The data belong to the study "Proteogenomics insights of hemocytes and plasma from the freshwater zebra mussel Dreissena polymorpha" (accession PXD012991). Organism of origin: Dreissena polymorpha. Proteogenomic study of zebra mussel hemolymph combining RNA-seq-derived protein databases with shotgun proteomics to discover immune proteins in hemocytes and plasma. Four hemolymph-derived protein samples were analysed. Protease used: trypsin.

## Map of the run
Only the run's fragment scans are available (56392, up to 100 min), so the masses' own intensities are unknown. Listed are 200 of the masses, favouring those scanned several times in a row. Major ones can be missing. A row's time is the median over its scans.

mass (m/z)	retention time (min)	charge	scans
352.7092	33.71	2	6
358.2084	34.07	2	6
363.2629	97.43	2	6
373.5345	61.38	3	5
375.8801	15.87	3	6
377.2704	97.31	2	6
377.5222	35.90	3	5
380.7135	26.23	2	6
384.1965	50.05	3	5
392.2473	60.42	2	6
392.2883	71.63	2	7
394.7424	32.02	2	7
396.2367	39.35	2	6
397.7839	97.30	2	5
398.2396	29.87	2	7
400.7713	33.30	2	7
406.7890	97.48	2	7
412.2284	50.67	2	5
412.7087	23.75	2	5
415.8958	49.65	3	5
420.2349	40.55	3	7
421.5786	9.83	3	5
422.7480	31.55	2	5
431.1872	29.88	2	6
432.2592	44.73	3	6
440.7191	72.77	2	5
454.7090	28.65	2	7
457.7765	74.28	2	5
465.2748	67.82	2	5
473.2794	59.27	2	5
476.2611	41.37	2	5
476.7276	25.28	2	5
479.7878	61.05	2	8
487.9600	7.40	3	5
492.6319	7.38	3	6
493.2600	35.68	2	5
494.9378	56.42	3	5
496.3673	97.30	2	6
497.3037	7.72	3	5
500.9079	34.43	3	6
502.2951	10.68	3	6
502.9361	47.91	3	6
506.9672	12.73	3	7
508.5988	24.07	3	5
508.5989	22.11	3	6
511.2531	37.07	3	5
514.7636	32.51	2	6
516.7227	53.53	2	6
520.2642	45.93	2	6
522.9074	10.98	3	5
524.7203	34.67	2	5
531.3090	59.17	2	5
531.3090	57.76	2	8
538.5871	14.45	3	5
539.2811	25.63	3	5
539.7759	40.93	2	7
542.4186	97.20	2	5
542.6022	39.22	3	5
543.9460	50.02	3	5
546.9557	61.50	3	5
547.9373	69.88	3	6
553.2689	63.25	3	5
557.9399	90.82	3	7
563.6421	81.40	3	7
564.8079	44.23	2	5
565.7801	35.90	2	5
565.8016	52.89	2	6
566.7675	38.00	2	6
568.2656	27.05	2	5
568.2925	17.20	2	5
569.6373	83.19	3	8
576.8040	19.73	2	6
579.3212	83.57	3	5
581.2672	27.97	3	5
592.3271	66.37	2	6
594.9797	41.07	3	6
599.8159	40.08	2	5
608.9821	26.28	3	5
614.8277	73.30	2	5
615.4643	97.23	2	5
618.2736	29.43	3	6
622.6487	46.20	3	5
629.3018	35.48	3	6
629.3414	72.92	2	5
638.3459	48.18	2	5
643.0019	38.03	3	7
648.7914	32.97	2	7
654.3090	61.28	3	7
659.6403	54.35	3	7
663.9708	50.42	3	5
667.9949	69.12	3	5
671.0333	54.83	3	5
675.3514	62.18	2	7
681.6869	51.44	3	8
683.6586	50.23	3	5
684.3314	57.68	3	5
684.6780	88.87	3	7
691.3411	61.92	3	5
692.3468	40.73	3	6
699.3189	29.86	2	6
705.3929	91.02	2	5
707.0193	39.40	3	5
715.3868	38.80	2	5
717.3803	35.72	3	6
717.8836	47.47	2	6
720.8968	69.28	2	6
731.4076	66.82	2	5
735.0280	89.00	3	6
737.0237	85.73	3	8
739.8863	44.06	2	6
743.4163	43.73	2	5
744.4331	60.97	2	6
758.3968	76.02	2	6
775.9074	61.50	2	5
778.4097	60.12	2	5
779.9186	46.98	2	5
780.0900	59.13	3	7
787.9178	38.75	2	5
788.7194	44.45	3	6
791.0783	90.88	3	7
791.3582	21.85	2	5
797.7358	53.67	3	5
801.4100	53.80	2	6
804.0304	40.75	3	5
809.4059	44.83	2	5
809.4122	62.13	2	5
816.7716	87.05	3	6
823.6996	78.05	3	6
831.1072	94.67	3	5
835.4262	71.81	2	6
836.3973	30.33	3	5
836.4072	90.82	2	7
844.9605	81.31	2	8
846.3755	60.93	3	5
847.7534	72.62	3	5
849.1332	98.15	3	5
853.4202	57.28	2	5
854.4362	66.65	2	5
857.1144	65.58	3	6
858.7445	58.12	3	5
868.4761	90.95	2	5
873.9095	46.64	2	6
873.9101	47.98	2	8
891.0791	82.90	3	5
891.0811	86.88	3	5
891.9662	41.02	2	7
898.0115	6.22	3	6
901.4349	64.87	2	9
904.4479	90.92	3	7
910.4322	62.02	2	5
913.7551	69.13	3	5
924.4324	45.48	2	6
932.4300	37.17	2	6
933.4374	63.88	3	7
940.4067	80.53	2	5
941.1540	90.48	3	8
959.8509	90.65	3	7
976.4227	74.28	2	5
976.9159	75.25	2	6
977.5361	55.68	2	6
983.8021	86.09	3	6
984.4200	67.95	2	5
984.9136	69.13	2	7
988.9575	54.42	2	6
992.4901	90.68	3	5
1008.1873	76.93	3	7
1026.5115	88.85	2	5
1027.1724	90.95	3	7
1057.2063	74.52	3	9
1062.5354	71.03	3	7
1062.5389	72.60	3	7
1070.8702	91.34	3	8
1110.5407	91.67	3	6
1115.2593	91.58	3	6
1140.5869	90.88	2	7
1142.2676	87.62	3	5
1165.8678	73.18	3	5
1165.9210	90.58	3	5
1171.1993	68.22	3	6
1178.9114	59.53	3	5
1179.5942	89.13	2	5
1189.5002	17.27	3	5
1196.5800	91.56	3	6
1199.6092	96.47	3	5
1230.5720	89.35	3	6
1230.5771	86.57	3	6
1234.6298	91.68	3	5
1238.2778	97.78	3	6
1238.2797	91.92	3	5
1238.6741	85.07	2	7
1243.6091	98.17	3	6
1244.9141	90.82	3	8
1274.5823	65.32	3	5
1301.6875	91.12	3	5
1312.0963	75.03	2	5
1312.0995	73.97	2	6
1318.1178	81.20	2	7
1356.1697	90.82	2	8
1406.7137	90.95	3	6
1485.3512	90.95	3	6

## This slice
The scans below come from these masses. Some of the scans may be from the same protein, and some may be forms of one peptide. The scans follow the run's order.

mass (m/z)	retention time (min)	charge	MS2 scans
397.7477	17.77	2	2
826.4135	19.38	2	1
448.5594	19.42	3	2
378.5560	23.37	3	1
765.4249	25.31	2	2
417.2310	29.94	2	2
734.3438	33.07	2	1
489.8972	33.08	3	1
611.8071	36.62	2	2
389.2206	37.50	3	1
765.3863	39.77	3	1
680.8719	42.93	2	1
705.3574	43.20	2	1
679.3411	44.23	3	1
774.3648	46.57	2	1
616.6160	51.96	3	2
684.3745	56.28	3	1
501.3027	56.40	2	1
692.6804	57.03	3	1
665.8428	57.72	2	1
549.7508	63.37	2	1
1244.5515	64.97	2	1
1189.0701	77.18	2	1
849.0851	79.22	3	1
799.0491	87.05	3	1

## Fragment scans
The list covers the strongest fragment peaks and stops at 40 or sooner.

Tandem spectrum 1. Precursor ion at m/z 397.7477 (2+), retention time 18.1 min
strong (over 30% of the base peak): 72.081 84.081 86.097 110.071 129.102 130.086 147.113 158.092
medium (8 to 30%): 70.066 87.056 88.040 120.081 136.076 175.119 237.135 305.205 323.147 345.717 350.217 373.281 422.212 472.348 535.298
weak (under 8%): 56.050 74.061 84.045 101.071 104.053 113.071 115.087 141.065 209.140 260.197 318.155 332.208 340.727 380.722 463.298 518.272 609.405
Fragment annotation:
- 147.113: y1 +K
- 260.197: y2 +I
- 373.281: y3 +L
- 472.348: y4 +V
- 609.405: y5 +H
- 305.205: y5²⁺
- 340.727: y6²⁺ +A
- 323.147: b3 +NAH
- 422.212: b4 +V
- 535.298: b5 +L
- 129.102: y1-H2O
- 130.086: y1-NH3
- 518.272: b5-NH3
- 87.056: a1
- 158.092: a2
- 209.140: HV-CO internal
- 237.135: HV internal
- 350.217: HVL internal
- 72.081: immonium V
- 84.081: immonium K-NH3
- 86.097: immonium L/I
- 110.071: immonium H
Possible identities:
1. NAHVLIK	99%
Source protein: cGMP-dependent protein kinase (DPMN_026545, A0A9D4LT55)

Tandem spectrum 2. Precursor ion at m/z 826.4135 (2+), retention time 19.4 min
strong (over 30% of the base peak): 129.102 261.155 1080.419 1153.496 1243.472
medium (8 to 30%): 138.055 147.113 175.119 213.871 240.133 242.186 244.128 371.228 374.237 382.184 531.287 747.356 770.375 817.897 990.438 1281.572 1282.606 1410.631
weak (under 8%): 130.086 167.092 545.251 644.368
Fragment annotation:
- 147.113: y1 +K
- 261.155: y2 +N
- 374.237: y3 +L
- 747.356: y6 +DEE
- 990.438: y8 +NE
- 1153.496: y9 +Y
- 1281.572: y10 +K
- 1410.631: y11 +E
- 242.186: b2 +IK
- 371.228: b3 +E
- 129.102: y1-H2O
- 130.086: y1-NH3
- 244.128: y2-NH3
- 644.368: b5-H2O
- 817.897: parent-NH3²⁺
Possible identities:
1. IKEKYNEDEELNK	99%
Source protein: Histidine kinase/HSP90-like ATPase domain-containing protein (DPMN_094843, A0A9D4L5F0)

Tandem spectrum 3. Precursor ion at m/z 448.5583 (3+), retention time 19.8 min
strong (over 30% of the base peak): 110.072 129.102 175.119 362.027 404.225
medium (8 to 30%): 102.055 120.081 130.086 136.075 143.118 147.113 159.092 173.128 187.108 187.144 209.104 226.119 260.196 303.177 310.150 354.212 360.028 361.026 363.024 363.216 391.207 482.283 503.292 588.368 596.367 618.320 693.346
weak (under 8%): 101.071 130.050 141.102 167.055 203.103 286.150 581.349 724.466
Fragment annotation:
- 175.119: y1 +R
- 303.177: y2 +Q
- 404.225: y3 +T
- 503.292: y4 +V
- 618.320: y5 +D
- 209.104: b2 +AH
- 310.150: b3 +T
- 286.150: y2-NH3
- 391.207: b4-H2O
- 101.071: immonium Q
- 102.055: immonium E
- 110.072: immonium H
Possible identities:
1. AHTVSTEDVTQR	99%
Source protein: Uncharacterized protein (DPMN_107968, A0A9D4K7V7)

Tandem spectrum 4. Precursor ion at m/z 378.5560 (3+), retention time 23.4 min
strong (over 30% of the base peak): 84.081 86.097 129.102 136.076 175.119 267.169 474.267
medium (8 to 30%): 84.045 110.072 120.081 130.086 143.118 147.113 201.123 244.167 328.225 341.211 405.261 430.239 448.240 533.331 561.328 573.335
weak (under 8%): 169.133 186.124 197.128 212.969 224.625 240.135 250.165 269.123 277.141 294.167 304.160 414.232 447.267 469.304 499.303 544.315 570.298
Fragment annotation:
- 175.119: y1 +R
- 304.160: y2 +E
- 474.267: y4 +GI
- 573.335: y5 +V
- 294.167: b2 +HR
- 448.240: b4 +PG
- 224.625: b4²⁺
- 561.328: b5 +I
- 277.141: b2-NH3
- 533.331: a5
- 84.045: immonium E-H2O
- 86.097: immonium L/I
- 110.072: immonium H
Possible identities:
1. HRPGIVGIER	99%
Source protein: Vacuolar protein-sorting-associated protein 36 (DPMN_117245, A0A9D4KQ50)

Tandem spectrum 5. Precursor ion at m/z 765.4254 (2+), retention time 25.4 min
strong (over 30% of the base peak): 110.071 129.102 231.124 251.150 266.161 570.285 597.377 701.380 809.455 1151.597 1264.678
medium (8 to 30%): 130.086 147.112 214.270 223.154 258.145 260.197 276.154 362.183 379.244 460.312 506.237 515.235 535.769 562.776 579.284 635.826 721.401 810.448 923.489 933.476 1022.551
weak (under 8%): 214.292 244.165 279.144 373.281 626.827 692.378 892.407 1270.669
Fragment annotation:
- 147.112: y1 +K
- 260.197: y2 +I
- 373.281: y3 +I
- 460.312: y4 +S
- 597.377: y5 +H
- 809.455: y7 +PD
- 923.489: y8 +N
- 1022.551: y9 +V
- 1151.597: y10 +E
- 1264.678: y11 +L
- 701.380: y12²⁺ +H
- 266.161: b2 +KH
- 379.244: b3 +L
- 721.401: b6 +EVN
- 933.476: b8 +PD
- 535.769: b9²⁺ +H
- 579.284: b10²⁺ +S
- 1270.669: b11 +I
- 635.826: b11²⁺
- 692.378: b12²⁺ +I
- 129.102: y1-H2O
- 130.086: y1-NH3
- 570.285: b10-H2O²⁺
- 626.827: b11-H2O²⁺
- 223.154: HL-CO internal
- 251.150: HL internal
- 110.071: immonium H
Possible identities:
1. KHLEVNPDHSIIK	99%
Source protein: Histidine kinase/HSP90-like ATPase domain-containing protein (DPMN_094843, A0A9D4L5F0)

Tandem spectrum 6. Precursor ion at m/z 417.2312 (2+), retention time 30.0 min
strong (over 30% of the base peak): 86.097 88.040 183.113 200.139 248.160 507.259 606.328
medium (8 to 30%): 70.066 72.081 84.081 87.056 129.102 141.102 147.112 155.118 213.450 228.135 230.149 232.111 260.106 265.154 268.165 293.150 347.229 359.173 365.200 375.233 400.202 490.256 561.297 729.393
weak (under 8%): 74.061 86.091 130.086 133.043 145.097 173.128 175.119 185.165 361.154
Fragment annotation:
- 147.112: y1 +K
- 248.160: y2 +T
- 347.229: y3 +V
- 507.259: y4 +C[+57.0215]
- 606.328: y5 +V
- 228.135: b2 +NL
- 129.102: y1-H2O
- 130.086: y1-NH3
- 230.149: y2-H2O
- 87.056: a1
- 200.139: a2
- 232.111: VC[+57.0215]-CO internal
- 260.106: VC[+57.0215] internal
- 359.173: VC[+57.0215]V internal
- 361.154: C[+57.0215]VT internal
- 72.081: immonium V
- 74.061: immonium T
- 84.081: immonium K-NH3
- 86.097: immonium L/I
- 133.043: immonium C(cam)
Possible identities:
1. NLVC[+57.0215]VTK	98%
Source protein: Histidine kinase/HSP90-like ATPase domain-containing protein (DPMN_094843, A0A9D4L5F0)

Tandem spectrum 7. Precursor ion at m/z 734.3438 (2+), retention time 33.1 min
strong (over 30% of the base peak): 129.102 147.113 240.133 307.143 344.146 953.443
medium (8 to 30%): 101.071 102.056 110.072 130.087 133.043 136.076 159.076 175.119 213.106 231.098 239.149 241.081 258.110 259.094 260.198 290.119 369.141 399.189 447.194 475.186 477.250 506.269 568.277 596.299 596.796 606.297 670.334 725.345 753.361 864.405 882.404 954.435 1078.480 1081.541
Fragment annotation:
- 147.113: y1 +K
- 307.143: y2 +C[+57.0215]
- 477.250: y4 +GL
- 606.297: y5 +E
- 753.361: y6 +F
- 882.404: y7 +E
- 953.443: y8 +A
- 1081.541: y9 +K
- 259.094: b2 +EE
- 129.102: y1-H2O
- 130.087: y1-NH3
- 290.119: y2-NH3
- 864.405: y7-H2O
- 596.299: y10-H2O²⁺
- 596.796: y10-NH3²⁺
- 241.081: b2-H2O
- 369.141: b3-H2O
- 568.277: b5-H2O
- 102.056: a1
- 231.098: a2
- 725.345: parent-H2O²⁺
- 258.110: EQ internal
- 101.071: immonium Q
- 133.043: immonium C(cam)
Possible identities:
1. EEQKAEFEGLC[+57.0215]K	99%
Source protein: Histidine kinase/HSP90-like ATPase domain-containing protein (DPMN_094843, A0A9D4L5F0)

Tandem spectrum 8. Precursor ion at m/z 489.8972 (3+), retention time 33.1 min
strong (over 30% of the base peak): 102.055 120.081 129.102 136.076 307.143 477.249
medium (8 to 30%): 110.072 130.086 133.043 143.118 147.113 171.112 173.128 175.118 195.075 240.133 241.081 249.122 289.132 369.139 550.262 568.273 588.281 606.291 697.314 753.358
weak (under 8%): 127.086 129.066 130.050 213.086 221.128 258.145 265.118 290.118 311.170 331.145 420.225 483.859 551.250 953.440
The same neutral mass as scan 7, in a different charge state and at about the same time. Shared peaks include that scan's y1, y2, y4, y5, y6 and y8.
Fragment annotation:
- 147.113: y1 +K
- 307.143: y2 +C[+57.0215]
- 420.225: y3 +L
- 477.249: y4 +G
- 606.291: y5 +E
- 753.358: y6 +F
- 953.440: y8 +AE
- 129.102: y1-H2O
- 130.086: y1-NH3
- 289.132: y2-H2O
- 290.118: y2-NH3
- 588.281: y5-H2O
- 241.081: b2-H2O
- 369.139: b3-H2O
- 249.122: b4-H2O²⁺
- 568.273: b5-H2O
- 697.314: b6-H2O
- 102.055: a1
- 143.118: GL-CO internal
- 171.112: GL internal
- 331.145: GLC[+57.0215] internal
- 120.081: immonium F
- 133.043: immonium C(cam)
Possible identities:
1. EEQKAEFEGLC[+57.0215]K	99%
Source protein: Histidine kinase/HSP90-like ATPase domain-containing protein (DPMN_094843, A0A9D4L5F0)

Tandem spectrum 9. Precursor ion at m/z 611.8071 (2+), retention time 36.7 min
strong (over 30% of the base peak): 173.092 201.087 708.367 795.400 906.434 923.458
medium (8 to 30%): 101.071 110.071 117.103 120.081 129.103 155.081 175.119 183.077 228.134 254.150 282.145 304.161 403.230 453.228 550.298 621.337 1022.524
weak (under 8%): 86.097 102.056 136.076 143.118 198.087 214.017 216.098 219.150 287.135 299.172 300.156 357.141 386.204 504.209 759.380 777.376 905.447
Fragment annotation:
- 175.119: y1 +R
- 304.161: y2 +E
- 403.230: y3 +V
- 550.298: y4 +F
- 621.337: y5 +A
- 708.367: y6 +S
- 795.400: y7 +S
- 923.458: y8 +Q
- 1022.524: y9 +V
- 201.087: b2 +EA
- 300.156: b3 +V
- 287.135: y2-NH3
- 386.204: y3-NH3
- 905.447: y8-H2O
- 906.434: y8-NH3
- 453.228: y8-H2O²⁺
- 183.077: b2-H2O
- 282.145: b3-H2O
- 102.056: a1
- 173.092: a2
- 198.087: QS-H2O internal
- 216.098: QS internal
- 228.134: VQ internal
- 299.172: AVQ internal
- 101.071: immonium Q
- 120.081: immonium F
Possible identities:
1. EAVQSSAFVER	99%
Source protein: Histidine kinase/HSP90-like ATPase domain-containing protein (DPMN_094843, A0A9D4L5F0)

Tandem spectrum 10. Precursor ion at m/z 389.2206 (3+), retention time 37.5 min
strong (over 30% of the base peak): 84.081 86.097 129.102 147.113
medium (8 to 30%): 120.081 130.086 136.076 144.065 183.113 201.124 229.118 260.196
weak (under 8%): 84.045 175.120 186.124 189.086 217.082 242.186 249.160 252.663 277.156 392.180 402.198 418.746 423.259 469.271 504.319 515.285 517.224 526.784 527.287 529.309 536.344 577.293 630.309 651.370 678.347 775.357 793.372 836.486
Fragment annotation:
- 147.113: y1 +K
- 260.196: y2 +I
- 423.259: y3 +Y
- 536.344: y4 +L
- 651.370: y5 +D
- 836.486: y7 +GK
- 418.746: y7²⁺
- 469.271: y8²⁺ +T
- 526.784: y9²⁺ +D
- 229.118: b2 +LD
- 515.285: b5 +TGK
- 630.309: b6 +D
- 129.102: y1-H2O
- 130.086: y1-NH3
- 242.186: y2-H2O
- 201.124: a2
- 186.124: GK internal
- 189.086: DT-CO internal
- 217.082: DT internal
- 249.160: LY-CO internal
- 277.156: LY internal
- 392.180: DLY internal
- 402.198: DTGK internal
- 84.081: immonium K-NH3
- 86.097: immonium L/I
- 136.076: immonium Y
- 527.287: y9²⁺ isotope
Possible identities:
1. LDTGKDLYIK	99%
Source protein: Histidine kinase/HSP90-like ATPase domain-containing protein (DPMN_094843, A0A9D4L5F0)

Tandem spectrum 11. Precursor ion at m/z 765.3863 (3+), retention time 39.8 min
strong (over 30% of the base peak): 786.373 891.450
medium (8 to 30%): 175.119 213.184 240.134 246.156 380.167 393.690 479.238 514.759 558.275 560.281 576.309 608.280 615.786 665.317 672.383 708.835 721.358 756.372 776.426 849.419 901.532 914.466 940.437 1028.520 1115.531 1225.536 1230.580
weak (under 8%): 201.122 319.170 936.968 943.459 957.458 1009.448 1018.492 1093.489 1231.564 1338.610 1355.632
Fragment annotation:
- 175.119: y1 +R
- 672.383: y5
- 901.532: y7 +TK
- 936.968: y15²⁺
- 1018.492: y16²⁺ +Y
- 240.134: b2-H2O
Possible identities:
1. EKYNEDEELNKTKPLWTR selected as M+1	90%
Source protein: Histidine kinase/HSP90-like ATPase domain-containing protein (DPMN_094843, A0A9D4L5F0)

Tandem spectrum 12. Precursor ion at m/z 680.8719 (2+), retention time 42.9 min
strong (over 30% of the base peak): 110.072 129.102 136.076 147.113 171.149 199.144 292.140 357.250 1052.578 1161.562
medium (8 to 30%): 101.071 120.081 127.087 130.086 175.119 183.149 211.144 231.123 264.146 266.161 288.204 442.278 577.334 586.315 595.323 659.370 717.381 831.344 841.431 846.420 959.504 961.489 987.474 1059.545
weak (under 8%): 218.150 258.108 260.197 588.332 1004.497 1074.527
Fragment annotation:
- 147.113: y1 +K
- 260.197: y2 +I
- 357.250: y3 +P
- 577.334: y5 +GY
- 1052.578: y9
- 595.323: y10²⁺ +H
- 841.431: b7
- 1004.497: b8 +Y
- 129.102: y1-H2O
- 130.086: y1-NH3
- 586.315: y10-H2O²⁺
- 292.140: b2-NH3
- 987.474: b8-NH3
- 183.149: PI-CO internal
- 211.144: PI internal
- 101.071: immonium Q
- 110.072: immonium H
- 120.081: immonium F
- 136.076: immonium Y
Possible identities:
1. K[+43.0058]HSQFIGYPIK	90%
Source protein: Histidine kinase/HSP90-like ATPase domain-containing protein (DPMN_094843, A0A9D4L5F0)

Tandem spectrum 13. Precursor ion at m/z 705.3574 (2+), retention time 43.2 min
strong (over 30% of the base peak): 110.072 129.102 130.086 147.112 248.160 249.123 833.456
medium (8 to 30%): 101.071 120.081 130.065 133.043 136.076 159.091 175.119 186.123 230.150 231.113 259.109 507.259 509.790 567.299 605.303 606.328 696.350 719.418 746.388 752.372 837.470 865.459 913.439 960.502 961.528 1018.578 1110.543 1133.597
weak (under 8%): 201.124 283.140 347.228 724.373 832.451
Relative to scan 6, the neutral mass is about 576.25 Da heavier. The peaks in common include that scan's y1, y2, y3, y4 and y5.
Fragment annotation:
- 147.112: y1 +K
- 248.160: y2 +T
- 347.228: y3 +V
- 507.259: y4 +C[+57.0215]
- 606.328: y5 +V
- 719.418: y6 +L
- 833.456: y7 +N
- 1018.578: y9 +GK
- 509.790: y9²⁺
- 1133.597: y10 +D
- 567.299: y10²⁺
- 129.102: y1-H2O
- 130.086: y1-NH3
- 230.150: y2-H2O
- 259.109: b2-H2O
- 249.123: a2
- 696.350: parent-H2O²⁺
- 186.123: GK internal
- 201.124: VT internal
- 120.081: immonium F
- 133.043: immonium C(cam)
Possible identities:
1. EFDGKNLVC[+57.0215]VTK	99%
Source protein: Histidine kinase/HSP90-like ATPase domain-containing protein (DPMN_094843, A0A9D4L5F0)

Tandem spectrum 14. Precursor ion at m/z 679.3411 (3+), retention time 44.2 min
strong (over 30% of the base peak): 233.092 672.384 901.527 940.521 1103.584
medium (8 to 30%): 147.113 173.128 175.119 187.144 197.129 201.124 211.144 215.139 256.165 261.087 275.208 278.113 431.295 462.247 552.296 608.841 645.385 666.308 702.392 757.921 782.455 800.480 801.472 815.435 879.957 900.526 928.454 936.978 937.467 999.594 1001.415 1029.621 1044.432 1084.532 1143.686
Fragment annotation:
- 175.119: y1 +R
- 462.247: y3 +WT
- 672.384: y5 +PL
- 800.480: y6 +K
- 901.527: y7 +T
- 1029.621: y8 +K
- 757.921: y12²⁺
- 815.435: y13²⁺ +D
- 879.957: y14²⁺ +E
- 936.978: y15²⁺ +N
- 278.113: b2 +YN
- 261.087: b2-NH3
- 211.144: PL internal
Possible identities:
1. YNEDEELNKTKPLWTR	99%
Source protein: Histidine kinase/HSP90-like ATPase domain-containing protein (DPMN_094843, A0A9D4L5F0)

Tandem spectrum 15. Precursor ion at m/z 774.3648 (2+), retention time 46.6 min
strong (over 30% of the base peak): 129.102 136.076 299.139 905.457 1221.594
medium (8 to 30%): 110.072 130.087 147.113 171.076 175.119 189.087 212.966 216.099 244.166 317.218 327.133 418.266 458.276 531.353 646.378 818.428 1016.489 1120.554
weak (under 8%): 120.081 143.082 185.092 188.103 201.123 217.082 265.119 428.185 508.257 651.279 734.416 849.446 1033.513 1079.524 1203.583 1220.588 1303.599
Fragment annotation:
- 147.113: y1 +K
- 317.218: y3 +GL
- 418.266: y4 +T
- 531.353: y5 +L
- 646.378: y6 +D
- 818.428: y8 +GD
- 905.457: y9 +S
- 1033.513: y10 +Q
- 1120.554: y11 +S
- 1221.594: y12 +T
- 327.133: b2 +YY
- 428.185: b3 +T
- 129.102: y1-H2O
- 130.087: y1-NH3
- 1016.489: y10-NH3
- 508.257: y10-H2O²⁺
- 1203.583: y12-H2O
- 299.139: a2
- 171.076: TS-H2O internal
- 188.103: SQ-CO internal
- 189.087: TS internal
- 216.099: SQ internal
- 265.119: YT internal
- 136.076: immonium Y
Possible identities:
1. YYTSQSGDDLTGLK	99%
Source protein: Histidine kinase/HSP90-like ATPase domain-containing protein (DPMN_094843, A0A9D4L5F0)

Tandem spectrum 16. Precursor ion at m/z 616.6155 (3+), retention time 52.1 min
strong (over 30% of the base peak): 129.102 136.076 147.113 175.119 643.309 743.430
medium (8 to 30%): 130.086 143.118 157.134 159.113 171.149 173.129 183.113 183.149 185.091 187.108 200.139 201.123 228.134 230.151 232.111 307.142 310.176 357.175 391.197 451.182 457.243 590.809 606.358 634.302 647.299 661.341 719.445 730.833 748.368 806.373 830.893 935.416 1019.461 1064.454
Fragment annotation:
- 147.113: y1 +K
- 310.176: y2 +Y
- 457.243: y3 +F
- 643.309: y5 +GE
- 806.373: y6 +Y
- 935.416: y7 +E
- 1064.454: y8 +E
- 647.299: y10²⁺ +TK
- 129.102: y1-H2O
- 130.086: y1-NH3
- 136.076: immonium Y
Possible identities:
1. NPDDITKEEYGEFYK	99%
Source protein: Histidine kinase/HSP90-like ATPase domain-containing protein (DPMN_094843, A0A9D4L5F0)

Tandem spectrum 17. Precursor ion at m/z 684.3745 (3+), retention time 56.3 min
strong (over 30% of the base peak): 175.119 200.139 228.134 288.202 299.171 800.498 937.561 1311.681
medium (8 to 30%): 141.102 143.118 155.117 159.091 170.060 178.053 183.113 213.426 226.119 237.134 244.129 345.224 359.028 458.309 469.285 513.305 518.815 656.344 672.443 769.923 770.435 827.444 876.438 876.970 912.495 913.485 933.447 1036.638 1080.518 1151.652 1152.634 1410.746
Fragment annotation:
- 175.119: y1 +R
- 288.202: y2 +I
- 345.224: y3 +G
- 458.309: y4 +L
- 672.443: y6 +TI
- 800.498: y7 +Q
- 937.561: y8 +H
- 469.285: y8²⁺
- 1036.638: y9 +V
- 518.815: y9²⁺
- 1151.652: y10 +D
- 1311.681: y11 +C[+57.0215]
- 656.344: y11²⁺
- 1410.746: y12 +V
- 769.923: y13²⁺ +K
- 827.444: y14²⁺ +D
- 876.970: y15²⁺ +V
- 912.495: y16²⁺ +A
- 228.134: b2 +NI
- 299.171: b3 +A
- 200.139: a2
- 237.134: VH internal
- 244.129: DK internal
Possible identities:
1. NIAVDKVC[+57.0215]DVHQTILGIR	99%
Source protein: C-Maf-inducing protein (DPMN_178587, A0A9D4EFC2)

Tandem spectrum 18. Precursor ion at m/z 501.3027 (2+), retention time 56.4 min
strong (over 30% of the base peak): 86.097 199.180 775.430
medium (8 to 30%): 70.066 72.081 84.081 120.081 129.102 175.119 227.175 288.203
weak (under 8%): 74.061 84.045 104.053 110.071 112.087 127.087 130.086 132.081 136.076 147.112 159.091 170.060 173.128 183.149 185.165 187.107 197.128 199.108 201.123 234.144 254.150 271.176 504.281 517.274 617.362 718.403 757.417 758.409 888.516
Fragment annotation:
- 175.119: y1 +R
- 288.203: y2 +L
- 504.281: y4 +SE
- 617.362: y5 +L
- 718.403: y6 +T
- 775.430: y7 +G
- 888.516: y8 +I
- 227.175: b2 +LI
- 271.176: y2-NH3
- 757.417: y7-H2O
- 758.409: y7-NH3
- 199.180: a2
- 173.128: LS-CO internal
- 201.123: LS internal
- 74.061: immonium T
- 84.045: immonium E-H2O
- 86.097: immonium L/I
- 112.087: immonium R-NH3
Possible identities:
1. LIGTLSELR	99%
Source protein: cGMP-dependent protein kinase (DPMN_026545, A0A9D4LT55)

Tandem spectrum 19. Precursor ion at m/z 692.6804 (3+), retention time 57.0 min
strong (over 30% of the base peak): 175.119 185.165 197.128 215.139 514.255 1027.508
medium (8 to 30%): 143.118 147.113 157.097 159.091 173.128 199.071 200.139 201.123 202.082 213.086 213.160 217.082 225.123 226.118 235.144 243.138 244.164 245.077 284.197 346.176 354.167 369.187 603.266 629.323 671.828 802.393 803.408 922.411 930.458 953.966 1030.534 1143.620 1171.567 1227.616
Fragment annotation:
- 175.119: y1 +R
- 802.393: y6
- 930.458: y7 +Q
- 1027.508: y8 +P
- 514.255: y8²⁺
- 1227.616: y10 +SL
- 243.138: b2 +EI
- 225.123: b2-H2O
- 354.167: b3-H2O
- 215.139: a2
Possible identities:
1. EIESNIYSLPQNTFHQR	90%
Source protein: SH2 domain-containing protein (DPMN_098652, A0A9D4LCI7)

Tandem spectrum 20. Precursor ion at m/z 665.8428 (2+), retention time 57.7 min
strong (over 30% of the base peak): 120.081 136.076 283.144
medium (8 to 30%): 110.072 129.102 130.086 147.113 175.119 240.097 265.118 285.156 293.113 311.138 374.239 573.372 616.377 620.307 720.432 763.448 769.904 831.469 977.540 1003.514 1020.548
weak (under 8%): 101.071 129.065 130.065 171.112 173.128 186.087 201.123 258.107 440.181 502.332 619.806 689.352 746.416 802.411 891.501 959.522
Fragment annotation:
- 147.113: y1 +K
- 374.239: y3 +NL
- 616.377: y5 +AK[+43.0058]
- 763.448: y6 +F
- 891.501: y7 +Q
- 1020.548: y8 +E
- 311.138: b2 +FY
- 440.181: b3 +E
- 129.102: y1-H2O
- 130.086: y1-NH3
- 746.416: y6-NH3
- 1003.514: y8-NH3
- 283.144: a2
- 240.097: EQ-H2O internal
- 258.107: EQ internal
- 265.118: YE-CO internal
- 293.113: YE internal
- 101.071: immonium Q
- 120.081: immonium F
- 136.076: immonium Y
Possible identities:
1. FYEQFAK[+43.0058]NLK	70%
Source protein: Histidine kinase/HSP90-like ATPase domain-containing protein (DPMN_094843, A0A9D4L5F0), if the peptide is right

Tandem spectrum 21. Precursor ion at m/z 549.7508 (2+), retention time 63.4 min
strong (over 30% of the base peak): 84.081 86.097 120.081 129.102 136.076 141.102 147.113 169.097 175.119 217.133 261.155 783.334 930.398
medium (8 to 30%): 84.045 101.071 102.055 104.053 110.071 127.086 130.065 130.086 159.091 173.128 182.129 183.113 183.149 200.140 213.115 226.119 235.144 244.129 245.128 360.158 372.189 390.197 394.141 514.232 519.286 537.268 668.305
Fragment annotation:
- 147.113: y1 +K
- 261.155: y2 +N
- 390.197: y3 +E
- 537.268: y4 +F
- 668.305: y5 +M
- 783.334: y6 +D
- 930.398: y7 +F
- 514.232: y8²⁺ +P
- 169.097: b2 +AP
- 129.102: y1-H2O
- 130.086: y1-NH3
- 244.129: y2-NH3
- 372.189: y3-H2O
- 141.102: a2
- 217.133: PF-CO internal
- 245.128: PF internal
- 360.158: PFD internal
- 394.141: FDM internal
- 84.045: immonium E-H2O
- 84.081: immonium K-NH3
- 102.055: immonium E
- 104.053: immonium M
- 120.081: immonium F
Possible identities:
1. APFDMFENK	99%
Source protein: Histidine kinase/HSP90-like ATPase domain-containing protein (DPMN_094843, A0A9D4L5F0)

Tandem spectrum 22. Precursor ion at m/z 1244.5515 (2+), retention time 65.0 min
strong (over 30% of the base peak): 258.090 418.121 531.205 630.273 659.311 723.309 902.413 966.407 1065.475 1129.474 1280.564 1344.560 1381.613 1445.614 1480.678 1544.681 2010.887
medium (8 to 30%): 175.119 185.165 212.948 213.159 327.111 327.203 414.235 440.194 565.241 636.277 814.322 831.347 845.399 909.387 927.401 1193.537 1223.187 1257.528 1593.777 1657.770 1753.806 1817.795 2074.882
Fragment annotation:
- 175.119: y1 +R
- 565.241: y4 +NM[+15.9949]E
- 636.277: y5 +A
- 723.309: y6 +S
- 909.387: y7 +W
- 966.407: y8 +G
- 1129.474: y9 +Y
- 1257.528: y10 +Q
- 1344.560: y11 +S
- 1445.614: y12 +T
- 1544.681: y13 +V
- 1657.770: y14 +I
- 1817.795: y15 +C[+57.0215]
- 2074.882: y17 +PC[+57.0215]
- 213.159: b2 +LV
- 327.203: b3 +N
- 414.235: b4 +S
- 831.347: b7 +PC[+57.0215]C[+57.0215]
- 659.311: y6-CH4SO
- 902.413: y8-CH4SO
- 1065.475: y9-CH4SO
- 1193.537: y10-CH4SO
- 1280.564: y11-CH4SO
- 1381.613: y12-CH4SO
- 1480.678: y13-CH4SO
- 1753.806: y15-CH4SO
- 2010.887: y17-CH4SO
- 814.322: b7-NH3
- 927.401: b8-NH3
- 185.165: a2
- 258.090: PC[+57.0215] internal
- 418.121: PC[+57.0215]C[+57.0215] internal
- 531.205: PC[+57.0215]C[+57.0215]I internal
- 630.273: PC[+57.0215]C[+57.0215]IV internal
Possible identities:
1. LVNSPC[+57.0215]C[+57.0215]IVTSQYGWSANM[+15.9949]ER	99%
Source protein: Histidine kinase/HSP90-like ATPase domain-containing protein (DPMN_094843, A0A9D4L5F0)

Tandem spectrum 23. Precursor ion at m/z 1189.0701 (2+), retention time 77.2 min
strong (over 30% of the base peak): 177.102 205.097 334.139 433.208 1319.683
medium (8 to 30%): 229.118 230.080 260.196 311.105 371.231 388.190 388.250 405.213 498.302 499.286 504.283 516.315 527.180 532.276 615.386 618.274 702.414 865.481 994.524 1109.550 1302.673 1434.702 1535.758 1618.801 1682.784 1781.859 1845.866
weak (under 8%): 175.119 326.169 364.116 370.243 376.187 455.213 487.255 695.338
Fragment annotation:
- 260.196: y2 +LK
- 388.250: y3 +Q
- 516.315: y4 +Q
- 615.386: y5 +V
- 702.414: y6 +S
- 865.481: y7 +Y
- 994.524: y8 +E
- 1109.550: y9 +D
- 1319.683: y11 +PI
- 1434.702: y12 +D
- 1535.758: y13 +T
- 1682.784: y14 +M[+15.9949]
- 1845.866: y15 +Y
- 205.097: b2 +GF
- 334.139: b3 +E
- 433.208: b4 +V
- 532.276: b5 +V
- 695.338: b6 +Y
- 370.243: y3-H2O
- 371.231: y3-NH3
- 498.302: y4-H2O
- 499.286: y4-NH3
- 1302.673: y11-NH3
- 1618.801: y14-CH4SO
- 1781.859: y15-CH4SO
- 177.102: a2
- 405.213: a4
- 504.283: a5
- 229.118: EV internal
- 311.105: YM[+15.9949] internal
- 326.169: DPI internal
- 364.116: M[+15.9949]TD internal
- 376.187: FEV internal
- 455.213: PIDE internal
- 527.180: YM[+15.9949]TD internal
- 618.274: PIDEY internal
Possible identities:
1. GFEVVYM[+15.9949]TDPIDEYSVQQLK	99%
Source protein: Histidine kinase/HSP90-like ATPase domain-containing protein (DPMN_094843, A0A9D4L5F0)

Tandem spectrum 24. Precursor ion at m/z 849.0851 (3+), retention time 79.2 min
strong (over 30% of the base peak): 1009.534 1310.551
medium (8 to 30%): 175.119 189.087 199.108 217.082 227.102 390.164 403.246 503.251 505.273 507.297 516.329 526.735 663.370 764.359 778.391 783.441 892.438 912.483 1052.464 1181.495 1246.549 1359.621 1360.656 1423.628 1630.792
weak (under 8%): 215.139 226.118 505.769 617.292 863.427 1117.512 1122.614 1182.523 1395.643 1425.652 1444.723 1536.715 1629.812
Fragment annotation:
- 507.297: y4
- 783.441: y6 +YL
- 912.483: y7 +E
- 1009.534: y8 +P
- 505.273: y8²⁺
- 1122.614: y9 +I
- 403.246: b3 +RVF
- 516.329: b4 +I
- 663.370: b5 +M[+15.9949]
- 778.391: b6 +D
- 892.438: b7 +N
- 1052.464: b8 +C[+57.0215]
- 526.735: b8²⁺
- 1181.495: b9 +E
- 1310.551: b10 +E
- 1423.628: b11 +L
- 1536.715: b12 +I
- 1117.512: b9-CH4SO
- 1246.549: b10-CH4SO
- 1395.643: a11
- 199.108: PE-CO internal
- 227.102: PE internal
- 390.164: PEY internal
- 503.251: IPEY internal
- 617.292: PEYLN internal
- 764.359: PEYLNF internal
Possible identities:
1. RVFIM[+15.9949]DNC[+57.0215]EELIPEYLNFVK	99%
Source protein: Histidine kinase/HSP90-like ATPase domain-containing protein (DPMN_094843, A0A9D4L5F0)

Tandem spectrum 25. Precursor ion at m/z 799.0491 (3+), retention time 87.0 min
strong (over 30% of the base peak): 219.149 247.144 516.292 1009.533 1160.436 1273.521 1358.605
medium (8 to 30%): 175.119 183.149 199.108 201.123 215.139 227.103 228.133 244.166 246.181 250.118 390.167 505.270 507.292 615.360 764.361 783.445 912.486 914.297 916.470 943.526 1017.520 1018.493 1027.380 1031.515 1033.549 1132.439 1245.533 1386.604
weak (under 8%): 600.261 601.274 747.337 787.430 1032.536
Fragment annotation:
- 246.181: y2 +VK
- 507.292: y4 +NF
- 783.445: y6 +YL
- 912.486: y7 +E
- 1009.533: y8 +P
- 505.270: y8²⁺
- 247.144: b2 +VF
- 1160.436: b9
- 1273.521: b10 +L
- 1386.604: b11 +I
- 219.149: a2
- 1132.439: a9
- 1245.533: a10
- 1358.605: a11
- 199.108: PE-CO internal
- 227.103: PE internal
- 228.133: LN internal
- 390.167: PEY internal
- 764.361: PEYLNF internal
Possible identities:
1. VFIMDNC[+57.0215]EELIPEYLNFVK and a sodium ion in place of a proton (+21.982 Da), position not fixed by the fragments	40%
Source protein: Histidine kinase/HSP90-like ATPase domain-containing protein (DPMN_094843, A0A9D4L5F0), if the peptide is right

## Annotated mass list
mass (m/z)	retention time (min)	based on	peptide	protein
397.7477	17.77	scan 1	NAHVLIK	cGMP-dependent protein kinase (A0A9D4LT55)
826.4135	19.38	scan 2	IKEKYNEDEELNK	Histidine kinase/HSP90-like ATPase domain-containing protein (A0A9D4L5F0)
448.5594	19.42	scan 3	AHTVSTEDVTQR	Uncharacterized protein (A0A9D4K7V7)
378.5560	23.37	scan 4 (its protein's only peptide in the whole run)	HRPGIVGIER	Vacuolar protein-sorting-associated protein 36 (A0A9D4KQ50) (rests on one peptide)
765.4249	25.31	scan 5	KHLEVNPDHSIIK	Histidine kinase/HSP90-like ATPase domain-containing protein (A0A9D4L5F0)
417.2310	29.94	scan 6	NLVC[+57.0215]VTK	Histidine kinase/HSP90-like ATPase domain-containing protein (A0A9D4L5F0)
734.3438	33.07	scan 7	EEQKAEFEGLC[+57.0215]K	Histidine kinase/HSP90-like ATPase domain-containing protein (A0A9D4L5F0)
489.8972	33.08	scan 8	EEQKAEFEGLC[+57.0215]K	Histidine kinase/HSP90-like ATPase domain-containing protein (A0A9D4L5F0)
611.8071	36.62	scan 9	EAVQSSAFVER	Histidine kinase/HSP90-like ATPase domain-containing protein (A0A9D4L5F0)
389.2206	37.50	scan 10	LDTGKDLYIK	Histidine kinase/HSP90-like ATPase domain-containing protein (A0A9D4L5F0)
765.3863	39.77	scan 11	EKYNEDEELNKTKPLWTR selected as M+1	Histidine kinase/HSP90-like ATPase domain-containing protein (A0A9D4L5F0)
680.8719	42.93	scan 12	K[+43.0058]HSQFIGYPIK	Histidine kinase/HSP90-like ATPase domain-containing protein (A0A9D4L5F0)
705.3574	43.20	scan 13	EFDGKNLVC[+57.0215]VTK	Histidine kinase/HSP90-like ATPase domain-containing protein (A0A9D4L5F0)
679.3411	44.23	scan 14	YNEDEELNKTKPLWTR	Histidine kinase/HSP90-like ATPase domain-containing protein (A0A9D4L5F0)
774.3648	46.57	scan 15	YYTSQSGDDLTGLK	Histidine kinase/HSP90-like ATPase domain-containing protein (A0A9D4L5F0)
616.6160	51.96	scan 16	NPDDITKEEYGEFYK	Histidine kinase/HSP90-like ATPase domain-containing protein (A0A9D4L5F0)
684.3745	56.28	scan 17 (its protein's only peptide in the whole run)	NIAVDKVC[+57.0215]DVHQTILGIR	C-Maf-inducing protein (A0A9D4EFC2) (rests on one peptide)
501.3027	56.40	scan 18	LIGTLSELR	cGMP-dependent protein kinase (A0A9D4LT55)
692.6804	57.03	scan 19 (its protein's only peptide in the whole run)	EIESNIYSLPQNTFHQR	SH2 domain-containing protein (A0A9D4LCI7) (rests on one peptide)
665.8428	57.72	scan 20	FYEQFAK[+43.0058]NLK (uncertain)	Histidine kinase/HSP90-like ATPase domain-containing protein (A0A9D4L5F0), if the peptide is right
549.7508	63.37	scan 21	APFDMFENK	Histidine kinase/HSP90-like ATPase domain-containing protein (A0A9D4L5F0)
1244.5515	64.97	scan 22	LVNSPC[+57.0215]C[+57.0215]IVTSQYGWSANM[+15.9949]ER	Histidine kinase/HSP90-like ATPase domain-containing protein (A0A9D4L5F0)
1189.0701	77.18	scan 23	GFEVVYM[+15.9949]TDPIDEYSVQQLK	Histidine kinase/HSP90-like ATPase domain-containing protein (A0A9D4L5F0)
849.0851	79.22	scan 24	RVFIM[+15.9949]DNC[+57.0215]EELIPEYLNFVK	Histidine kinase/HSP90-like ATPase domain-containing protein (A0A9D4L5F0)
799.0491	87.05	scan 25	VFIMDNC[+57.0215]EELIPEYLNFVK with a sodium ion in place of a proton (+21.982 Da); the site is not settled (only a guess)	Histidine kinase/HSP90-like ATPase domain-containing protein (A0A9D4L5F0), if the peptide is right

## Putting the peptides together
- Scans 1 and 18: 2 peptides of cGMP-dependent protein kinase (DPMN_026545, A0A9D4LT55). These scans cover residues 416-424 and 693-699 of its 777 residues.
- Scans 2, 5, 6, 7, 8, 9, 10, 11, 12, 13, 14, 15, 16, 21, 22, 23 and 24: 16 peptides of Histidine kinase/HSP90-like ATPase domain-containing protein (DPMN_094843, A0A9D4L5F0). These scans cover residues 64-73, 203-213, 270-304, 337-345, 357-376, 455-468, 490-500, 505-536, 552-563, 582-602 and 622-634 of its 724 residues. Scans 20 and 25 may belong here too.